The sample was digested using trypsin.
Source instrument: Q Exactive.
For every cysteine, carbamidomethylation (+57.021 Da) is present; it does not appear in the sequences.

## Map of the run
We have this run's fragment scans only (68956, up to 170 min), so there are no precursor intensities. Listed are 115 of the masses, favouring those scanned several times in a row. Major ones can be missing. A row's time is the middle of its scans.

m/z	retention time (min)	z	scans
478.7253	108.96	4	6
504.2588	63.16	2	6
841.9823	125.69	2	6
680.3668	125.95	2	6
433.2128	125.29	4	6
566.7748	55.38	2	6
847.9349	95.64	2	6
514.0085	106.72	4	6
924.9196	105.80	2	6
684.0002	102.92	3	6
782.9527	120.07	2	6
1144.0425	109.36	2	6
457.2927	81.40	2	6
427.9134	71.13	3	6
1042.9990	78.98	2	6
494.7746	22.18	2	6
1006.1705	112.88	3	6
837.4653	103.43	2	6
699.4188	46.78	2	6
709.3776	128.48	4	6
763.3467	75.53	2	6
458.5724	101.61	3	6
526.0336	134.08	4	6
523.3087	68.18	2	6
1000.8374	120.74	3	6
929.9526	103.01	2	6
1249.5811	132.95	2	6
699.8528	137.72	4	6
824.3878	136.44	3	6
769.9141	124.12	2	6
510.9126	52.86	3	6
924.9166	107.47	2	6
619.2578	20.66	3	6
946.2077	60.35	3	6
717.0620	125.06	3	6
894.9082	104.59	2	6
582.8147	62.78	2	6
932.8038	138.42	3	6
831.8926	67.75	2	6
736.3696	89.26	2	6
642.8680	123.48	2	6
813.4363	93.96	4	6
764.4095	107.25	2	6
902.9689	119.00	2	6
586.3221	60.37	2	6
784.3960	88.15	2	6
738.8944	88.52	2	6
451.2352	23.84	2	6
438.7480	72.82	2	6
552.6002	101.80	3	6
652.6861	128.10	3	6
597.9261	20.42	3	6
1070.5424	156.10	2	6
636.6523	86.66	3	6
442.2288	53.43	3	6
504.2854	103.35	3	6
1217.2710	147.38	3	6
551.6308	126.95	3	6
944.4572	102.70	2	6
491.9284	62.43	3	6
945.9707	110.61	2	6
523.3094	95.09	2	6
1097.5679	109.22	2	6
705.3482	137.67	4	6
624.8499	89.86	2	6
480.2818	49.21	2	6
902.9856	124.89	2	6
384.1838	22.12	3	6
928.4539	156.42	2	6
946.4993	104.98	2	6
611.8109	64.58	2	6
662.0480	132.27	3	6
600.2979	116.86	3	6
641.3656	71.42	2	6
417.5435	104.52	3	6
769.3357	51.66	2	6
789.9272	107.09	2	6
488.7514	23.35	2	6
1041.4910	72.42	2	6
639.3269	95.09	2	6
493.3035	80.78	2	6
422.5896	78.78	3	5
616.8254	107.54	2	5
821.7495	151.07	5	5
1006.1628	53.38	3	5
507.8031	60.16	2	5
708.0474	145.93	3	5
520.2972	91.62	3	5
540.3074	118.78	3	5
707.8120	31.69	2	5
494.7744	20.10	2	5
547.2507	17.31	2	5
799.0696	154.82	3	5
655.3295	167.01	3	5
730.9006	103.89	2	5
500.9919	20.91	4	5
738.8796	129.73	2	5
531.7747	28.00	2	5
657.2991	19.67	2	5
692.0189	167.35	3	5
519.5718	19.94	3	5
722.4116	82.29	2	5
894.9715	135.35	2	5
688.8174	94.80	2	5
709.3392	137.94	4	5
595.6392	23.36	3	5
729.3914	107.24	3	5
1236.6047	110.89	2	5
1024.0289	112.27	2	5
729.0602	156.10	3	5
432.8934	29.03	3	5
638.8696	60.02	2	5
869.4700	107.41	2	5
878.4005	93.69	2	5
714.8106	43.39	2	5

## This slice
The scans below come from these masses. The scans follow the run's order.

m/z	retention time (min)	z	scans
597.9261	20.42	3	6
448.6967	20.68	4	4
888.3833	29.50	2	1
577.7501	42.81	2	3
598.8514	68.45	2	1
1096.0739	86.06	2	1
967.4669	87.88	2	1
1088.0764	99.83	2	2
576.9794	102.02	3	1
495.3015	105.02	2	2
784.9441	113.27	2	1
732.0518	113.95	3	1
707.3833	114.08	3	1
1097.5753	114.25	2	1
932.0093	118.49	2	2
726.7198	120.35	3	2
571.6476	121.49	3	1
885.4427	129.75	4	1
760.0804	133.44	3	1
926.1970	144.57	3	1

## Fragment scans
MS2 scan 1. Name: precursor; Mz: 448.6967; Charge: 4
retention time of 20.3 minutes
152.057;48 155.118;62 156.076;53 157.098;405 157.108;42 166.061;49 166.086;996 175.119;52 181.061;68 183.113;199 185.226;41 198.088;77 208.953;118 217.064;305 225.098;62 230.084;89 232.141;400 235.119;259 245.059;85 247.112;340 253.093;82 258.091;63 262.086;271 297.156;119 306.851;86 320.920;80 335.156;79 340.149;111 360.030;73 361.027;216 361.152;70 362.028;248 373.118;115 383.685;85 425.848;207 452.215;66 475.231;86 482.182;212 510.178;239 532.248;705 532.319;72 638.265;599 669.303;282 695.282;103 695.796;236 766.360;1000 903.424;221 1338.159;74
Top candidate: GVVM[Oxidation]NPCDHPHGGGEGR [99%]
Annotation: {"b2+": 157.10, "y1-H2O+": 157.11, "y1+": 175.12, "DH-CO internal": 225.10, "y2+": 232.14, "HP internal": 235.12, "VM[Oxidation] internal": 247.11, "DH internal": 253.09, "PC internal": 258.09, "M[Oxidation]N internal": 262.09, "y7++": 335.16, "y10+++": 340.15, "VM[Oxidation]N internal": 361.15, "PCD internal": 373.12, "y8++": 383.69, "y12+++": 425.85, "y9++": 452.22, "y5+": 475.23, "PCDH internal": 510.18, "y6+": 532.25, "y12++": 638.27, "y7+": 669.30, "y13++": 695.28, "y8+": 766.36, "y9+": 903.42}

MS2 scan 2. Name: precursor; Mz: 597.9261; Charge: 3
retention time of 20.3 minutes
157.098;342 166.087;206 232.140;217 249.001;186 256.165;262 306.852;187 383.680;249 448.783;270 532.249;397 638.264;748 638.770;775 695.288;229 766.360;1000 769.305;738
Same neutral mass as scan 1, in a different charge state and at about the same time. Recurring here: scan 1's b2+, y2+, y6+, y8+, y8++, y12++ and y13++.
Top candidate: GVVM[Oxidation]NPCDHPHGGGEGR [90%]
Annotation: {"b2+": 157.10, "y2+": 232.14, "b3+": 256.17, "y8++": 383.68, "y6+": 532.25, "y12++": 638.26, "y12++ 13C": 638.77, "y13++": 695.29, "y8+": 766.36}

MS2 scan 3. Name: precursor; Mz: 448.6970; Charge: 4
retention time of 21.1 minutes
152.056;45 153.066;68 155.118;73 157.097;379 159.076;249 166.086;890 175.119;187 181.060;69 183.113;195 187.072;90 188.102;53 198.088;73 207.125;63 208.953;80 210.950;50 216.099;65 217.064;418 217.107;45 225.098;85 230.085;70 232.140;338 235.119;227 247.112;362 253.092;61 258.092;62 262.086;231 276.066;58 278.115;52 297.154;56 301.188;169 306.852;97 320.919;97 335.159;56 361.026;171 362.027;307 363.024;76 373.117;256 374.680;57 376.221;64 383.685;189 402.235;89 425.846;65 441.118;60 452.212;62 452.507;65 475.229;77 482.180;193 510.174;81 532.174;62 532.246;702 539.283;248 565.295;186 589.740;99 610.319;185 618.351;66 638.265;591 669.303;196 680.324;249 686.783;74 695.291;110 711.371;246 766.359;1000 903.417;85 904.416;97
The same precursor as scan 1. Shared peaks include that scan's y7++, y8+, y8++, y9+, y9++, y12++, y12+++ and y13++.
Top candidate: GVVM[Oxidation]NPCDHPHGGGEGR [99%]
Annotation: {"b2+": 157.10, "y1+": 175.12, "y2+": 232.14, "y7++": 335.16, "PCD internal": 373.12, "y8-H2O++": 374.68, "y8++": 383.69, "y12+++": 425.85, "y9++": 452.21, "y5+": 475.23, "PCDH internal": 510.17, "y6+": 532.25, "y11++": 589.74, "y12++": 638.27, "y7+": 669.30, "y13-NH3++": 686.78, "y13++": 695.29, "y8+": 766.36, "y9+": 903.42, "y9+ 13C": 904.42}

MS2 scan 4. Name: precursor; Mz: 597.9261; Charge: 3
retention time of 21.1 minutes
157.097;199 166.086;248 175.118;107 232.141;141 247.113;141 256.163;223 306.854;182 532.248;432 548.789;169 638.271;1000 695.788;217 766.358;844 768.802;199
The same precursor as scan 2. The peaks in common include that scan's b2+, b3+, y2+, y6+, y8+ and y12++.
Top candidate: GVVM[Oxidation]NPCDHPHGGGEGR [90%]
Annotation: {"b2+": 157.10, "y1+": 175.12, "y2+": 232.14, "VM[Oxidation] internal": 247.11, "b3+": 256.16, "y6+": 532.25, "y12++": 638.27, "y8+": 766.36, "y14++": 768.80}

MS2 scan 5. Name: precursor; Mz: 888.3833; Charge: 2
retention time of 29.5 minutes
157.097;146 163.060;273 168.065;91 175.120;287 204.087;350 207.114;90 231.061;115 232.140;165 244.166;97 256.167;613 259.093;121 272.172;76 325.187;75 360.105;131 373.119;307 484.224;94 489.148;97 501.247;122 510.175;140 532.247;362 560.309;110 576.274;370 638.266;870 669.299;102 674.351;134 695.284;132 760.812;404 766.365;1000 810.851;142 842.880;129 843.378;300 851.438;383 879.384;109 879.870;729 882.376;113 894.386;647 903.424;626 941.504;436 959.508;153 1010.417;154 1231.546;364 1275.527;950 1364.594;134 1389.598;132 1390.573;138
Relative to scan 2, this peptide measures about 16.00 Da lighter. Recurring here: scan 2's b2+, b3+, y2+, y6+, y8+, y12++ and y13++.
Top candidate: GVVMNPCDHPHGGGEGR [90%]
Annotation: {"b2+": 157.10, "y1+": 175.12, "y2+": 232.14, "b3+": 256.17, "PCD internal": 373.12, "b5-NH3+": 484.22, "b5+": 501.25, "PCDH internal": 510.18, "y6+": 532.25, "y12++": 638.27, "y7+": 669.30, "y13++": 695.28, "y14++": 760.81, "y8+": 766.37, "p-H2O++": 879.38, "p-NH3++": 879.87, "y9+": 903.42, "b9+": 1010.42, "y12+": 1275.53, "y13+": 1389.60}

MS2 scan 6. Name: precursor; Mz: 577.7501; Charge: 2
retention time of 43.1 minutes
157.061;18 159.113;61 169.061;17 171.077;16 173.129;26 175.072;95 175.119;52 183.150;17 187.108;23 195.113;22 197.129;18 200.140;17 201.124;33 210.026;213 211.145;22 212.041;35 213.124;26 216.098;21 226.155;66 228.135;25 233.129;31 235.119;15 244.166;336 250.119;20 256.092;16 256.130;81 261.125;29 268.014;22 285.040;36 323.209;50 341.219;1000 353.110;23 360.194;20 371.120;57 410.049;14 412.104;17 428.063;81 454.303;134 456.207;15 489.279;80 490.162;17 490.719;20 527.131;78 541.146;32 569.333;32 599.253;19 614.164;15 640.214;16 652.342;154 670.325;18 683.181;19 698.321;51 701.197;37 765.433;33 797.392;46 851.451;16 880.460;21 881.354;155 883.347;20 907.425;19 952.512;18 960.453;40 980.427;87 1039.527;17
Top candidate: unidentified

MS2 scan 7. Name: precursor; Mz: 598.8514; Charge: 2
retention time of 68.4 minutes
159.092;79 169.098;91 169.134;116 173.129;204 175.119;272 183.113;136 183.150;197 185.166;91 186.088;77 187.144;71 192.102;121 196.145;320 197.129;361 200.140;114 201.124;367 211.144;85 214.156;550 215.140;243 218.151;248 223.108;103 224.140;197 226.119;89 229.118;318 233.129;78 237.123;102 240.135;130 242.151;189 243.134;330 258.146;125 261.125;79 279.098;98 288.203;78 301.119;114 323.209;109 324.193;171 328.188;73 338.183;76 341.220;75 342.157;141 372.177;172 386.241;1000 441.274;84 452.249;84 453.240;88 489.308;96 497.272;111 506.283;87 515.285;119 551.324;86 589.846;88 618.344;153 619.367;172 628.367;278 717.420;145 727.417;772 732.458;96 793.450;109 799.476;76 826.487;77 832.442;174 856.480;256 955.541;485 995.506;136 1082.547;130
Top candidate: QIVEVLEPAAK [99%]
Annotation: {"PA internal": 169.10, "y2-H2O+": 200.14, "y2-NH3+": 201.12, "a2+": 214.16, "LE-CO internal": 215.14, "y2+": 218.15, "b2-H2O+": 224.14, "VE internal": 229.12, "PAA internal": 240.14, "b2+": 242.15, "LE internal": 243.13, "y5++": 258.15, "b3-H2O+": 323.21, "b3-NH3+": 324.19, "VEV internal": 328.19, "b3+": 341.22, "y4+": 386.24, "IVEV internal": 441.27, "b4-H2O+": 452.25, "b4-NH3+": 453.24, "y5-H2O+": 497.27, "y5+": 515.29, "b5-H2O+": 551.32, "p-H2O++": 589.85, "y6+": 628.37, "b7-H2O+": 793.45, "y8+": 856.48, "y9+": 955.54}

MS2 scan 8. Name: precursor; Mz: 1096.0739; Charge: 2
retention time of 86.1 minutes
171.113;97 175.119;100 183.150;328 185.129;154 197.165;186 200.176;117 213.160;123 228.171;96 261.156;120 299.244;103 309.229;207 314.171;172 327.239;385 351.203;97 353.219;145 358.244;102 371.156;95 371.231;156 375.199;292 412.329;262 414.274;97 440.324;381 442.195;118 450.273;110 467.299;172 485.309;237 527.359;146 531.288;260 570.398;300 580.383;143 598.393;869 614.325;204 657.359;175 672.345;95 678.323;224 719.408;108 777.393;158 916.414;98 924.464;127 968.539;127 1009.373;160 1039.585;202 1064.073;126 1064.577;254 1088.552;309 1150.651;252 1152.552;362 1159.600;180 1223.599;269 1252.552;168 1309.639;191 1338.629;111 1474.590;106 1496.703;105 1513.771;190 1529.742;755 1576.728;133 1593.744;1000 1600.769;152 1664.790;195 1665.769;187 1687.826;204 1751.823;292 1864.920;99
Top candidate: KVVISAPSADAPMFVM[Oxidation]GVNNK [99%]
Annotation: {"a2+": 200.18, "VI internal": 213.16, "b2+": 228.17, "y2+": 261.16, "a3+": 299.24, "b3-H2O+": 309.23, "b3+": 327.24, "PSAD internal": 371.16, "VISA internal": 371.23, "y3+": 375.20, "a4+": 412.33, "b4+": 440.32, "PSADA internal": 442.20, "b5+": 527.36, "y5+": 531.29, "a6+": 570.40, "b6-H2O+": 580.38, "b6+": 598.39, "y6-CH4SO+": 614.33, "y6+": 678.32, "y7+": 777.39, "y8+": 924.46, "b10+": 968.54, "b11+": 1039.59, "p-CH4SO++": 1064.07, "p-CH4SO++ 13C": 1064.58, "y10-CH4SO+": 1088.55, "y10+": 1152.55, "y11-CH4SO+": 1159.60, "y11+": 1223.60, "y12+": 1338.63, "y14+": 1496.70, "y15-CH4SO+": 1529.74, "y15-NH3+": 1576.73, "y15+": 1593.74, "y16+": 1664.79, "y17-CH4SO+": 1687.83, "y17+": 1751.82, "y18+": 1864.92}

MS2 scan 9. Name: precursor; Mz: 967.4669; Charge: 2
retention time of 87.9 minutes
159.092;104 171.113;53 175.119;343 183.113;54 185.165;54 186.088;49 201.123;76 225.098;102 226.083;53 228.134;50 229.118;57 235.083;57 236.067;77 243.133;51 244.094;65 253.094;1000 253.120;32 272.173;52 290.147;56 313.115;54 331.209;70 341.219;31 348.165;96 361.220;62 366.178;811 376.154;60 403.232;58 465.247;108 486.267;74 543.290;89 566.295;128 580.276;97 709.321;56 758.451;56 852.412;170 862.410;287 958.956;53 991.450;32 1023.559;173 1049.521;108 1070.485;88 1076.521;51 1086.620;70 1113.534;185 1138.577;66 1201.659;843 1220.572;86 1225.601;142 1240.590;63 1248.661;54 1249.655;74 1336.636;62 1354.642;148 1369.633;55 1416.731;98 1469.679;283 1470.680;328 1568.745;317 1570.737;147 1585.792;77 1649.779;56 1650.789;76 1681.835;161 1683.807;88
Top candidate: DHLVDESDGSSLIYIDR [99%]
Annotation: {"y1+": 175.12, "SL-H2O internal": 183.11, "SL internal": 201.12, "a2+": 225.10, "ID internal": 229.12, "b2-H2O+": 235.08, "b2+": 253.09, "y2+": 290.15, "b3-H2O+": 348.17, "b3+": 366.18, "y3+": 403.23, "b4+": 465.25, "y4+": 566.30, "b5+": 580.28, "b6+": 709.32, "p-NH3++": 958.96, "y9+": 1023.56, "y10+": 1138.58, "y11+": 1225.60, "y12-H2O+": 1336.64, "y12+": 1354.64, "y13+": 1469.68, "y13+ 13C": 1470.68, "y14+": 1568.75, "y15+": 1681.84}

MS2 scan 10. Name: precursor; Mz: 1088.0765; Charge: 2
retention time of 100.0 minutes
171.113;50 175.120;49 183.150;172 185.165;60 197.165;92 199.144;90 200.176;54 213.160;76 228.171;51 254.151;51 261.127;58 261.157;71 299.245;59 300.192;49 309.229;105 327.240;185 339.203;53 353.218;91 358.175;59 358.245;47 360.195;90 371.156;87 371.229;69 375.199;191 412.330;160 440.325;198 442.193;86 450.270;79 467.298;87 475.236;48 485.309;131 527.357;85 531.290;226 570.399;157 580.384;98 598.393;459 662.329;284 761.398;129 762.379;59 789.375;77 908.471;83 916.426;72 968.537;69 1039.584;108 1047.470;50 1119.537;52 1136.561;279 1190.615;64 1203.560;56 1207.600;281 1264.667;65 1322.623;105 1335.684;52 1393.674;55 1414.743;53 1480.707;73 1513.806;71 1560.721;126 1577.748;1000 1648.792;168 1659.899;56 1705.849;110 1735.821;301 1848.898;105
Compared with scan 8, this peptide measures about 15.99 Da lighter. Shared peaks include that scan's b4+, b5+, b6+, b10+, b11+, y2+, y3+ and y5+. Shifted by that mass: that scan's y6+ to 662.33, y7+ to 761.40, y8+ to 908.47, y10+ to 1136.56, y11+ to 1207.60.
Top candidate: KVVISAPSADAPMFVMGVNNK [99%]
Annotation: {"VI-CO internal": 185.17, "VV internal": 199.14, "a2+": 200.18, "VI internal": 213.16, "b2+": 228.17, "y2+": 261.16, "a3+": 299.25, "VIS internal": 300.19, "b3-H2O+": 309.23, "b3+": 327.24, "y3-NH3+": 358.18, "PSAD internal": 371.16, "VISA internal": 371.23, "y3+": 375.20, "a4+": 412.33, "b4+": 440.33, "PSADA internal": 442.19, "PMFV internal": 475.24, "b5+": 527.36, "y5+": 531.29, "a6+": 570.40, "b6-H2O+": 580.38, "b6+": 598.39, "y6+": 662.33, "y7+": 761.40, "y15++": 789.38, "y8+": 908.47, "b10+": 968.54, "b11+": 1039.58, "y10-NH3+": 1119.54, "y10+": 1136.56, "y11+": 1207.60, "y12+": 1322.62, "y13+": 1393.67, "b14+": 1414.74, "y14+": 1480.71, "b15+": 1513.81, "y15-NH3+": 1560.72, "y15+": 1577.75, "y16+": 1648.79, "y17+": 1735.82, "y18+": 1848.90}

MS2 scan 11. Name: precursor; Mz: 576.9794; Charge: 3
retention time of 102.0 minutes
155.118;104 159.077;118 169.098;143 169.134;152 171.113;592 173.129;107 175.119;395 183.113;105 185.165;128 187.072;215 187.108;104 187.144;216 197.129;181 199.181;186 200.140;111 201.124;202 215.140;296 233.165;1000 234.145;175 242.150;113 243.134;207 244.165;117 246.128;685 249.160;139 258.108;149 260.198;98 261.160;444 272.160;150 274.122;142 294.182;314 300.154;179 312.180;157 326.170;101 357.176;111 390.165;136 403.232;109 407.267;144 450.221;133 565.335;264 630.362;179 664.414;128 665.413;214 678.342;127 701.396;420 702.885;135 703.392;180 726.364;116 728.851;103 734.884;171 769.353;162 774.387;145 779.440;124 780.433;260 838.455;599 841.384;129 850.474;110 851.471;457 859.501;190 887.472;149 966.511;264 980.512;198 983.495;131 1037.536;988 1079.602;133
Top candidate: LFLEM[Oxidation]LQHANLVER [99%]
Annotation: {"y1+": 175.12, "a2+": 233.17, "b2+": 261.16, "y3+": 403.23, "y5+": 630.36, "y11++": 678.34, "y6+": 701.40, "y12-CH4SO++": 702.89, "y12-CH4SO++ 13C": 703.39, "y12-NH3++": 726.36, "y12++": 734.88, "y7+": 838.46, "y8+": 966.51, "y9+": 1079.60}

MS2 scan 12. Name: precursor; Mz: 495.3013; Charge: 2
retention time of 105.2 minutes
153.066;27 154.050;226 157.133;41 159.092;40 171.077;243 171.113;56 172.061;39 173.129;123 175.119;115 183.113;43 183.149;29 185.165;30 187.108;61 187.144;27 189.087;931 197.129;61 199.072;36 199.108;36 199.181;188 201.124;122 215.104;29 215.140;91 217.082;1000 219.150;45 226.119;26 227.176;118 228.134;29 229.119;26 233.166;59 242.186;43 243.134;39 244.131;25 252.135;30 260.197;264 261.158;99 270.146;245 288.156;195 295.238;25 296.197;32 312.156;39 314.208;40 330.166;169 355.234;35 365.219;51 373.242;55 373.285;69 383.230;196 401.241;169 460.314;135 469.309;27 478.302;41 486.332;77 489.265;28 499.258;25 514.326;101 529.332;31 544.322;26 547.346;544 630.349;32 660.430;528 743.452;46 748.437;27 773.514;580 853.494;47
Top candidate: SELLSSLLK [99%]
Annotation: {"LS-CO internal": 173.13, "LS-H2O internal": 183.11, "a2+": 189.09, "b2-H2O+": 199.07, "LL-CO internal": 199.18, "LS internal": 201.12, "EL-CO internal": 215.14, "b2+": 217.08, "LL internal": 227.18, "y2-H2O+": 242.19, "EL internal": 243.13, "y2+": 260.20, "LSS-H2O internal": 270.15, "LSS internal": 288.16, "LLS-H2O internal": 296.20, "b3-H2O+": 312.16, "LLS internal": 314.21, "b3+": 330.17, "y3+": 373.29, "LLSS internal": 401.24, "y4+": 460.31, "y5-H2O+": 529.33, "y5+": 547.35, "y6+": 660.43, "y7+": 773.51}

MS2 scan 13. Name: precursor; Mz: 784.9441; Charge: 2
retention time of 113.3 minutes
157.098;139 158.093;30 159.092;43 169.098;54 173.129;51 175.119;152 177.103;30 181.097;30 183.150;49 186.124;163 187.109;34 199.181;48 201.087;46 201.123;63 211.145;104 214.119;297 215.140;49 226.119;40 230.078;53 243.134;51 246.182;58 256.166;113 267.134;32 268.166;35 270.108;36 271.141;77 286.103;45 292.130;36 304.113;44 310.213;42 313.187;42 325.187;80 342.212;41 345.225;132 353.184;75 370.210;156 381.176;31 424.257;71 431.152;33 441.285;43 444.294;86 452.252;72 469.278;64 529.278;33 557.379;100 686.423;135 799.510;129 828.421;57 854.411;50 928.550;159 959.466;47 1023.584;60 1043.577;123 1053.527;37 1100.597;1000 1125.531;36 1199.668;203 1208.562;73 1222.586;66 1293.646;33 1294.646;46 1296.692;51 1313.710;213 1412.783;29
Top candidate: GVVNVGDEIEIVGIR [75%]
Annotation: {"b2+": 157.10, "y1-NH3+": 158.09, "y1+": 175.12, "VN-CO internal": 186.12, "VN internal": 214.12, "EI-CO internal": 215.14, "EI internal": 243.13, "b3+": 256.17, "NVG internal": 271.14, "VVN internal": 313.19, "y3+": 345.23, "b4-NH3+": 353.18, "b4+": 370.21, "a5+": 441.29, "y4+": 444.29, "b5-NH3+": 452.25, "b5+": 469.28, "y5+": 557.38, "y6+": 686.42, "y7+": 799.51, "y8+": 928.55, "y9+": 1043.58, "y10+": 1100.60, "y11+": 1199.67, "y12-NH3+": 1296.69, "y12+": 1313.71, "y13+": 1412.78}

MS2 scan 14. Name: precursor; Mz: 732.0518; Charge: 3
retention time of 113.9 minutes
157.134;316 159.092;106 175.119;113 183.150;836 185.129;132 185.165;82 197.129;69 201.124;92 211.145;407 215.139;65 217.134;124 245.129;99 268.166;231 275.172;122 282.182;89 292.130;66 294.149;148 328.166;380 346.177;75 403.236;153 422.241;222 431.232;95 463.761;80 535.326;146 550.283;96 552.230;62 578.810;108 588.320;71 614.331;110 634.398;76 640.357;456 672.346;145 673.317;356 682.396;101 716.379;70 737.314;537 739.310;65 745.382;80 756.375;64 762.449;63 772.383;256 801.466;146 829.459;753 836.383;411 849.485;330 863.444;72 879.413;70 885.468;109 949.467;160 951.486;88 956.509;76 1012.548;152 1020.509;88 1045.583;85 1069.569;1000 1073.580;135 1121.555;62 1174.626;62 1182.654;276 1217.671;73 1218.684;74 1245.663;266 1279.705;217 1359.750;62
Top candidate: ETVRPVFPFTAIVGQEEM[Oxidation]K [99%]
Annotation: {"y2+": 294.15, "PFT-H2O internal": 328.17, "PFT internal": 346.18, "b8++": 463.76, "y4+": 552.23, "b10-H2O++": 578.81, "PVFPF internal": 588.32, "b11-H2O++": 614.33, "y6-CH4SO+": 673.32, "b6+": 682.40, "y6+": 737.31, "y7-CH4SO+": 772.38, "a7+": 801.47, "b7+": 829.46, "y7+": 836.38, "y8-CH4SO+": 885.47, "y8+": 949.47, "y9-CH4SO+": 956.51, "y9+": 1020.51, "a9+": 1045.58, "b9+": 1073.58, "y10+": 1121.56, "b10+": 1174.63, "a11+": 1217.67, "a11+ 13C": 1218.68, "b11+": 1245.66}

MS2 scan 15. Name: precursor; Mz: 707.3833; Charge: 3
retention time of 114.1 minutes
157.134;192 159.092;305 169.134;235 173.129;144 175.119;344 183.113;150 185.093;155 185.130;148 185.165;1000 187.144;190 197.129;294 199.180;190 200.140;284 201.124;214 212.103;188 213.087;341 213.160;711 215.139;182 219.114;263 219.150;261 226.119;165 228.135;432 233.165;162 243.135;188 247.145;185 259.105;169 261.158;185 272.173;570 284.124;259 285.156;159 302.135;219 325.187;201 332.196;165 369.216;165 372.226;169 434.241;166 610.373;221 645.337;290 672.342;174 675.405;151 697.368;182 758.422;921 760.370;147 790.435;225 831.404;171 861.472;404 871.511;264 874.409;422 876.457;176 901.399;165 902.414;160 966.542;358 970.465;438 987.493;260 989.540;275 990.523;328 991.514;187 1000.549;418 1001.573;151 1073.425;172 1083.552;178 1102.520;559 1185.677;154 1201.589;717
Top candidate: IFLHVLNEYEADTQSVIK at M+1 [90%]
Annotation: {"y4-NH3++": 215.14, "a2+": 233.17, "b2+": 261.16, "b5+": 610.37, "y6+": 675.41, "y7+": 790.44, "y8+": 861.47, "b8+": 966.54, "y9+": 990.52}

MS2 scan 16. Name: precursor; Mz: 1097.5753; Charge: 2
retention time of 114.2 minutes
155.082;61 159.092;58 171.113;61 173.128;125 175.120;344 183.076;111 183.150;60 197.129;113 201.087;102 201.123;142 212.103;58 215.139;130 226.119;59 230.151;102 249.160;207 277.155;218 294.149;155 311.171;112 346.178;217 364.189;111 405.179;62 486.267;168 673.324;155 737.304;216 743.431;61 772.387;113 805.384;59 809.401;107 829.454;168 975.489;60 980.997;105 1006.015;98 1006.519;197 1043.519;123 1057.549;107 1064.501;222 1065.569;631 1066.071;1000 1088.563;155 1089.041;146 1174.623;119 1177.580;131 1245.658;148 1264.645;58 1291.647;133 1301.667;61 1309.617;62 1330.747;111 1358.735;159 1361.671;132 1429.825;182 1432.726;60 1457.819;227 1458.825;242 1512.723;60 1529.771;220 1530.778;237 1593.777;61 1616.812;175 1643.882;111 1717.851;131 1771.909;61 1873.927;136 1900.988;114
Same neutral mass as scan 14, at another charge and at about the same time. The peaks in common include that scan's b7+, b10+, b11+, y2+ and y6+.
Top candidate: ETVRPVFPFTAIVGQEEM[Oxidation]K [98%]
Annotation: {"y2-CH4SO+": 230.15, "y2+": 294.15, "PFT internal": 346.18, "y3-H2O+": 405.18, "b4+": 486.27, "y6+": 737.30, "b7+": 829.45, "y10-CH4SO+": 1057.55, "p-H2O++": 1088.56, "p-NH3++": 1089.04, "b10+": 1174.62, "b11+": 1245.66, "y12-CH4SO+": 1301.67, "a12+": 1330.75, "b12+": 1358.74, "b13+": 1457.82, "b13+ 13C": 1458.83, "y13+": 1512.72, "y14-H2O+": 1593.78, "b16+": 1771.91, "b17+": 1900.99}

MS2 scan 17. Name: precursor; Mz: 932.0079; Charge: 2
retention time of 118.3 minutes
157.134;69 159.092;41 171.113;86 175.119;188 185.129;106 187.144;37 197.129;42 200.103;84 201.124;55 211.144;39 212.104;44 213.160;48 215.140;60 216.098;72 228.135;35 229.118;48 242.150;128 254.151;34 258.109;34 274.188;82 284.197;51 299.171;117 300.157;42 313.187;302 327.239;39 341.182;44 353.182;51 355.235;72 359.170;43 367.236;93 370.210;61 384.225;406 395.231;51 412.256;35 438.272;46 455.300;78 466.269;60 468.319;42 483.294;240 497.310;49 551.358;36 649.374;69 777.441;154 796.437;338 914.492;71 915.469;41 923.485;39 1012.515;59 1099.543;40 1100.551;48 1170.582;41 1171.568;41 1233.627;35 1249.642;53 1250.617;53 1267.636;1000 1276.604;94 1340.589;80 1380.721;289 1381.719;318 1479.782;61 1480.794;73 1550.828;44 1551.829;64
Top candidate: not identified

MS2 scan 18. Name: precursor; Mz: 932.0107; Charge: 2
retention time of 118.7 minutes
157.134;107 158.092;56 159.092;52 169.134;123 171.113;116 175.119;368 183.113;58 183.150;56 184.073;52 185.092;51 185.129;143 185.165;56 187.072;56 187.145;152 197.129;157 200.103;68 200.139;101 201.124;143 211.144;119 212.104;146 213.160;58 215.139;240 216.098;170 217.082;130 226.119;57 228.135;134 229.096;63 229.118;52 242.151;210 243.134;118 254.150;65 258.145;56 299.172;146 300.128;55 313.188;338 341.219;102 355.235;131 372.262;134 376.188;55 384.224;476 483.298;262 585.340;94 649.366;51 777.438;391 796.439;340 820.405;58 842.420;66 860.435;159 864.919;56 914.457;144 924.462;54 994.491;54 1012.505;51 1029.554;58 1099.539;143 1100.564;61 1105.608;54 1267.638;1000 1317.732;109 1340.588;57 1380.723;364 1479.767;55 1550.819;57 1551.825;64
Top candidate: ALQAVLP[Oxidation]AATDFPYTIR [40%]
Annotation: {"a2+": 157.13, "y1-NH3+": 158.09, "AV internal": 171.11, "y1+": 175.12, "P[Oxidation]A internal": 185.09, "b2+": 185.13, "VL-CO internal": 185.17, "TI-CO internal": 187.15, "TI-H2O internal": 197.13, "QA internal": 200.10, "VL internal": 213.16, "TI internal": 215.14, "TD internal": 217.08, "LQ internal": 242.15, "QAV internal": 299.17, "b3+": 313.19, "b4+": 384.22, "b5+": 483.30, "y5+": 649.37, "y6+": 796.44, "y8-H2O+": 994.49, "y8+": 1012.51, "y11+": 1267.64, "y12+": 1380.72, "y13+": 1479.77, "y14+": 1550.82, "y14+ 13C": 1551.83}

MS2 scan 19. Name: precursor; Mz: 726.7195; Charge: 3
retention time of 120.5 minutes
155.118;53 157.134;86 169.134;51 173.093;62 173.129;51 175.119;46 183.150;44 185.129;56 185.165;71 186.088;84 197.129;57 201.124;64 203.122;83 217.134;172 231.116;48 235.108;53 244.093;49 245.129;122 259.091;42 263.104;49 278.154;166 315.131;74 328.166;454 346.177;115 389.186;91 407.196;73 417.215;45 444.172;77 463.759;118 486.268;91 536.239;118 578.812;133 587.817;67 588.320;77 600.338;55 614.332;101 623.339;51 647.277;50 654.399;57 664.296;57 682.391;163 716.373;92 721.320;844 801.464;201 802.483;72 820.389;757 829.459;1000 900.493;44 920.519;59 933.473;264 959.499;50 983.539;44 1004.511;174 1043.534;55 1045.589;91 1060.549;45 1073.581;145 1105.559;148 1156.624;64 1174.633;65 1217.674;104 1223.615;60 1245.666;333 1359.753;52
Against scan 14, this peptide measures about 16.00 Da lighter. Recurring here: that scan's b6+, b7+, b8++, b9+, b10+ and b11+. Shifted by that mass: that scan's y2+ to 278.15, y4+ to 536.24, y6+ to 721.32, y7+ to 820.39, y8+ to 933.47.
Top candidate: ETVRPVFPFTAIVGQEEMK [99%]
Annotation: {"AI-CO internal": 157.13, "PV-CO internal": 169.13, "TA internal": 173.09, "TV-CO internal": 173.13, "AI internal": 185.13, "GQ internal": 186.09, "PV internal": 197.13, "TV internal": 201.12, "FP-CO internal": 217.13, "FP internal": 245.13, "EE internal": 259.09, "y2+": 278.15, "GQE internal": 315.13, "PFT-H2O internal": 328.17, "PFT internal": 346.18, "y3-H2O+": 389.19, "y3+": 407.20, "PFTA internal": 417.22, "GQEE internal": 444.17, "b8++": 463.76, "b4+": 486.27, "y4+": 536.24, "b10-H2O++": 578.81, "b10++": 587.82, "PVFPF internal": 588.32, "b11-H2O++": 614.33, "b11++": 623.34, "y5-NH3+": 647.28, "a6+": 654.40, "y5+": 664.30, "b6+": 682.39, "y6+": 721.32, "a7+": 801.46, "y7+": 820.39, "b7+": 829.46, "y8+": 933.47, "y9+": 1004.51, "a9+": 1045.59, "b9+": 1073.58, "y10+": 1105.56, "b10-H2O+": 1156.62, "b10+": 1174.63, "a11+": 1217.67, "b11+": 1245.67}

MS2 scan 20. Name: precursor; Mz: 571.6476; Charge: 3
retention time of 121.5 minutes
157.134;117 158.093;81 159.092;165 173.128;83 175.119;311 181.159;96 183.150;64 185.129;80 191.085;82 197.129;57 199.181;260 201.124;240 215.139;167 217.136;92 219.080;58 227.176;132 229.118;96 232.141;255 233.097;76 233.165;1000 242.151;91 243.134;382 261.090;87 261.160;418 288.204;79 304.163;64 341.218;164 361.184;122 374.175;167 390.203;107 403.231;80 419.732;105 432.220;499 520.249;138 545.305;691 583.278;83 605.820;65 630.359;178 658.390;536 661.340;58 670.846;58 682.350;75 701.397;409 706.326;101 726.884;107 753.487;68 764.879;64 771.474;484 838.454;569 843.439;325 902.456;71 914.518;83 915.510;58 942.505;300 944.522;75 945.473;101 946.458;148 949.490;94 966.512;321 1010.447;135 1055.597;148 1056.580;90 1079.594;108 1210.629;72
Against scan 11, this peptide measures about 16.00 Da lighter. Recurring here: that scan's b2+, y1+, y3+, y5+, y6+, y7+, y8+ and y9+. Moved by the same mass, divided by the ion's charge: that scan's y12++ to 726.88.
Top candidate: LFLEMLQHANLVER [99%]
Annotation: {"y1-NH3+": 158.09, "y1+": 175.12, "a2+": 233.17, "b2+": 261.16, "y2+": 304.16, "LEM internal": 374.18, "FLE internal": 390.20, "y3+": 403.23, "y7++": 419.73, "y10++": 605.82, "y5+": 630.36, "y11-H2O++": 661.34, "y6+": 701.40, "y12++": 726.88, "y7+": 838.45, "y8-NH3+": 949.49, "y8+": 966.51, "y9+": 1079.59, "y10+": 1210.63}

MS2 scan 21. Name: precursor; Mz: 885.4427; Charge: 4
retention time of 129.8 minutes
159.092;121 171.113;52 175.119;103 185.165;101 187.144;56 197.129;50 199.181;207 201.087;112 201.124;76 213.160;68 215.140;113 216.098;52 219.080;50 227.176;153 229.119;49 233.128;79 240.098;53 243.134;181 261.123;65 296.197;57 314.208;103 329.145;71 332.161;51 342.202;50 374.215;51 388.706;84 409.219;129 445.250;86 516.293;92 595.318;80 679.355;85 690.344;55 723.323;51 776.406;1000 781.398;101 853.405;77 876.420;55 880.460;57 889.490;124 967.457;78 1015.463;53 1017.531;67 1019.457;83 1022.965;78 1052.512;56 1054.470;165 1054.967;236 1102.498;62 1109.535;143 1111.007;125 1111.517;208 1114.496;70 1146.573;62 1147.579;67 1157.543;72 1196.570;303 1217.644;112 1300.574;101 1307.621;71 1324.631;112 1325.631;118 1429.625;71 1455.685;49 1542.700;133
Top candidate: unknown

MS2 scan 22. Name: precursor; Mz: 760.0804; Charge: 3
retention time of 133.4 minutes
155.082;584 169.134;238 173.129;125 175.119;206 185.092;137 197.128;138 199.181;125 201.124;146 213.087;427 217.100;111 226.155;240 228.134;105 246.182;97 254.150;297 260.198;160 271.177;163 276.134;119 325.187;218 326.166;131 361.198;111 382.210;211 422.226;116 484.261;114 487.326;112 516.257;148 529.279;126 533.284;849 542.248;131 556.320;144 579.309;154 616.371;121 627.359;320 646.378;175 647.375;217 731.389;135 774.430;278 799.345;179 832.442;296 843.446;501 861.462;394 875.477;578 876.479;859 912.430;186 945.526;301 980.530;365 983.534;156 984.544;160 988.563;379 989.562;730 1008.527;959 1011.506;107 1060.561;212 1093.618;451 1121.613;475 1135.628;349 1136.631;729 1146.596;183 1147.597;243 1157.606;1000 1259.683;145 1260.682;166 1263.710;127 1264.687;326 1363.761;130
Top candidate: RLTQGAFSFLPDLTDEQIVK [99%]
Annotation: {"y2+": 246.18, "GAF internal": 276.13, "b8-H2O++": 422.23, "y4+": 487.33, "PDLTD internal": 542.25, "b5+": 556.32, "y10++": 579.31, "y5+": 616.37, "b6+": 627.36, "y6+": 731.39, "b7+": 774.43, "y7+": 832.44, "b8-H2O+": 843.45, "b8+": 861.46, "y8+": 945.53, "a9+": 980.53, "b9+": 1008.53, "y9+": 1060.56, "a10+": 1093.62, "b10+": 1121.61, "y10+": 1157.61}

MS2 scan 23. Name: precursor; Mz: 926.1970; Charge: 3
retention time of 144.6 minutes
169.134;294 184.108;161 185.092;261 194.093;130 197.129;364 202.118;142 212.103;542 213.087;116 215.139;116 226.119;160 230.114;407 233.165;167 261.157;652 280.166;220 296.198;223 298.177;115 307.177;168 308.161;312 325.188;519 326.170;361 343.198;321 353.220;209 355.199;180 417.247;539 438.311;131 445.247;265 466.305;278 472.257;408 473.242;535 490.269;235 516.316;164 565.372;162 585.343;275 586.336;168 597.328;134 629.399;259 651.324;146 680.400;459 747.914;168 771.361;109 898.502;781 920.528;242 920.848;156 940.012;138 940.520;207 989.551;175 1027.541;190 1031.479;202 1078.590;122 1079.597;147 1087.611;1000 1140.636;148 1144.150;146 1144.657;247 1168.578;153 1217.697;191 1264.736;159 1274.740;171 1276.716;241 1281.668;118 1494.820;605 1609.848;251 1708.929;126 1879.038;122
Top candidate: QTIFLPVVGLVDPEKLQ[Deamidated]PGDLVGVNK [99%]
Annotation: {"PV-CO internal": 169.13, "PV internal": 197.13, "a2+": 202.12, "b2-H2O+": 212.10, "b2-NH3+": 213.09, "TI internal": 215.14, "b2+": 230.11, "y2+": 261.16, "PVV internal": 296.20, "b3-H2O+": 325.19, "b3-NH3+": 326.17, "b3+": 343.20, "PVVG internal": 353.22, "PEK internal": 355.20, "y4+": 417.25, "PVVGL internal": 466.31, "b4-H2O+": 472.26, "b4-NH3+": 473.24, "b4+": 490.27, "y5+": 516.32, "PVVGLV internal": 565.37, "b5-H2O+": 585.34, "PEKLQ[Deamidated] internal": 597.33, "y6+": 629.40, "y14++": 747.91, "y9+": 898.50, "y18++": 940.01, "y18++ 13C": 940.52, "y19++": 989.55, "y10+": 1027.54, "y21++": 1087.61, "y11+": 1140.64, "y22++": 1144.15, "y22++ 13C": 1144.66, "y23++": 1217.70, "b12-H2O+": 1264.74, "y14+": 1494.82, "y15+": 1609.85, "y16+": 1708.93}

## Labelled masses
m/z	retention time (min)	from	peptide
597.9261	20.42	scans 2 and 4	GVVM[Oxidation]NPCDHPHGGGEGR
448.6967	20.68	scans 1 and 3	GVVM[Oxidation]NPCDHPHGGGEGR
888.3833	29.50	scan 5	GVVMNPCDHPHGGGEGR
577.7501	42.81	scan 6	unlabelled
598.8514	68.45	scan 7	QIVEVLEPAAK
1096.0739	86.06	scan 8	KVVISAPSADAPMFVM[Oxidation]GVNNK
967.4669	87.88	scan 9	DHLVDESDGSSLIYIDR
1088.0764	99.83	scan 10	KVVISAPSADAPMFVMGVNNK
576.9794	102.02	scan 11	LFLEM[Oxidation]LQHANLVER
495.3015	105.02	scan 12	SELLSSLLK
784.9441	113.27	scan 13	GVVNVGDEIEIVGIR (uncertain)
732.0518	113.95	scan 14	ETVRPVFPFTAIVGQEEM[Oxidation]K
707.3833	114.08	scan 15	IFLHVLNEYEADTQSVIK at M+1
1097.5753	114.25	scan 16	ETVRPVFPFTAIVGQEEM[Oxidation]K
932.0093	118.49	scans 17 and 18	ALQAVLP[Oxidation]AATDFPYTIR (only a guess)
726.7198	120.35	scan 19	ETVRPVFPFTAIVGQEEMK
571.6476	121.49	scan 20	LFLEMLQHANLVER
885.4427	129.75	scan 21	unlabelled
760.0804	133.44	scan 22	RLTQGAFSFLPDLTDEQIVK
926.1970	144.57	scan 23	QTIFLPVVGLVDPEKLQ[Deamidated]PGDLVGVNK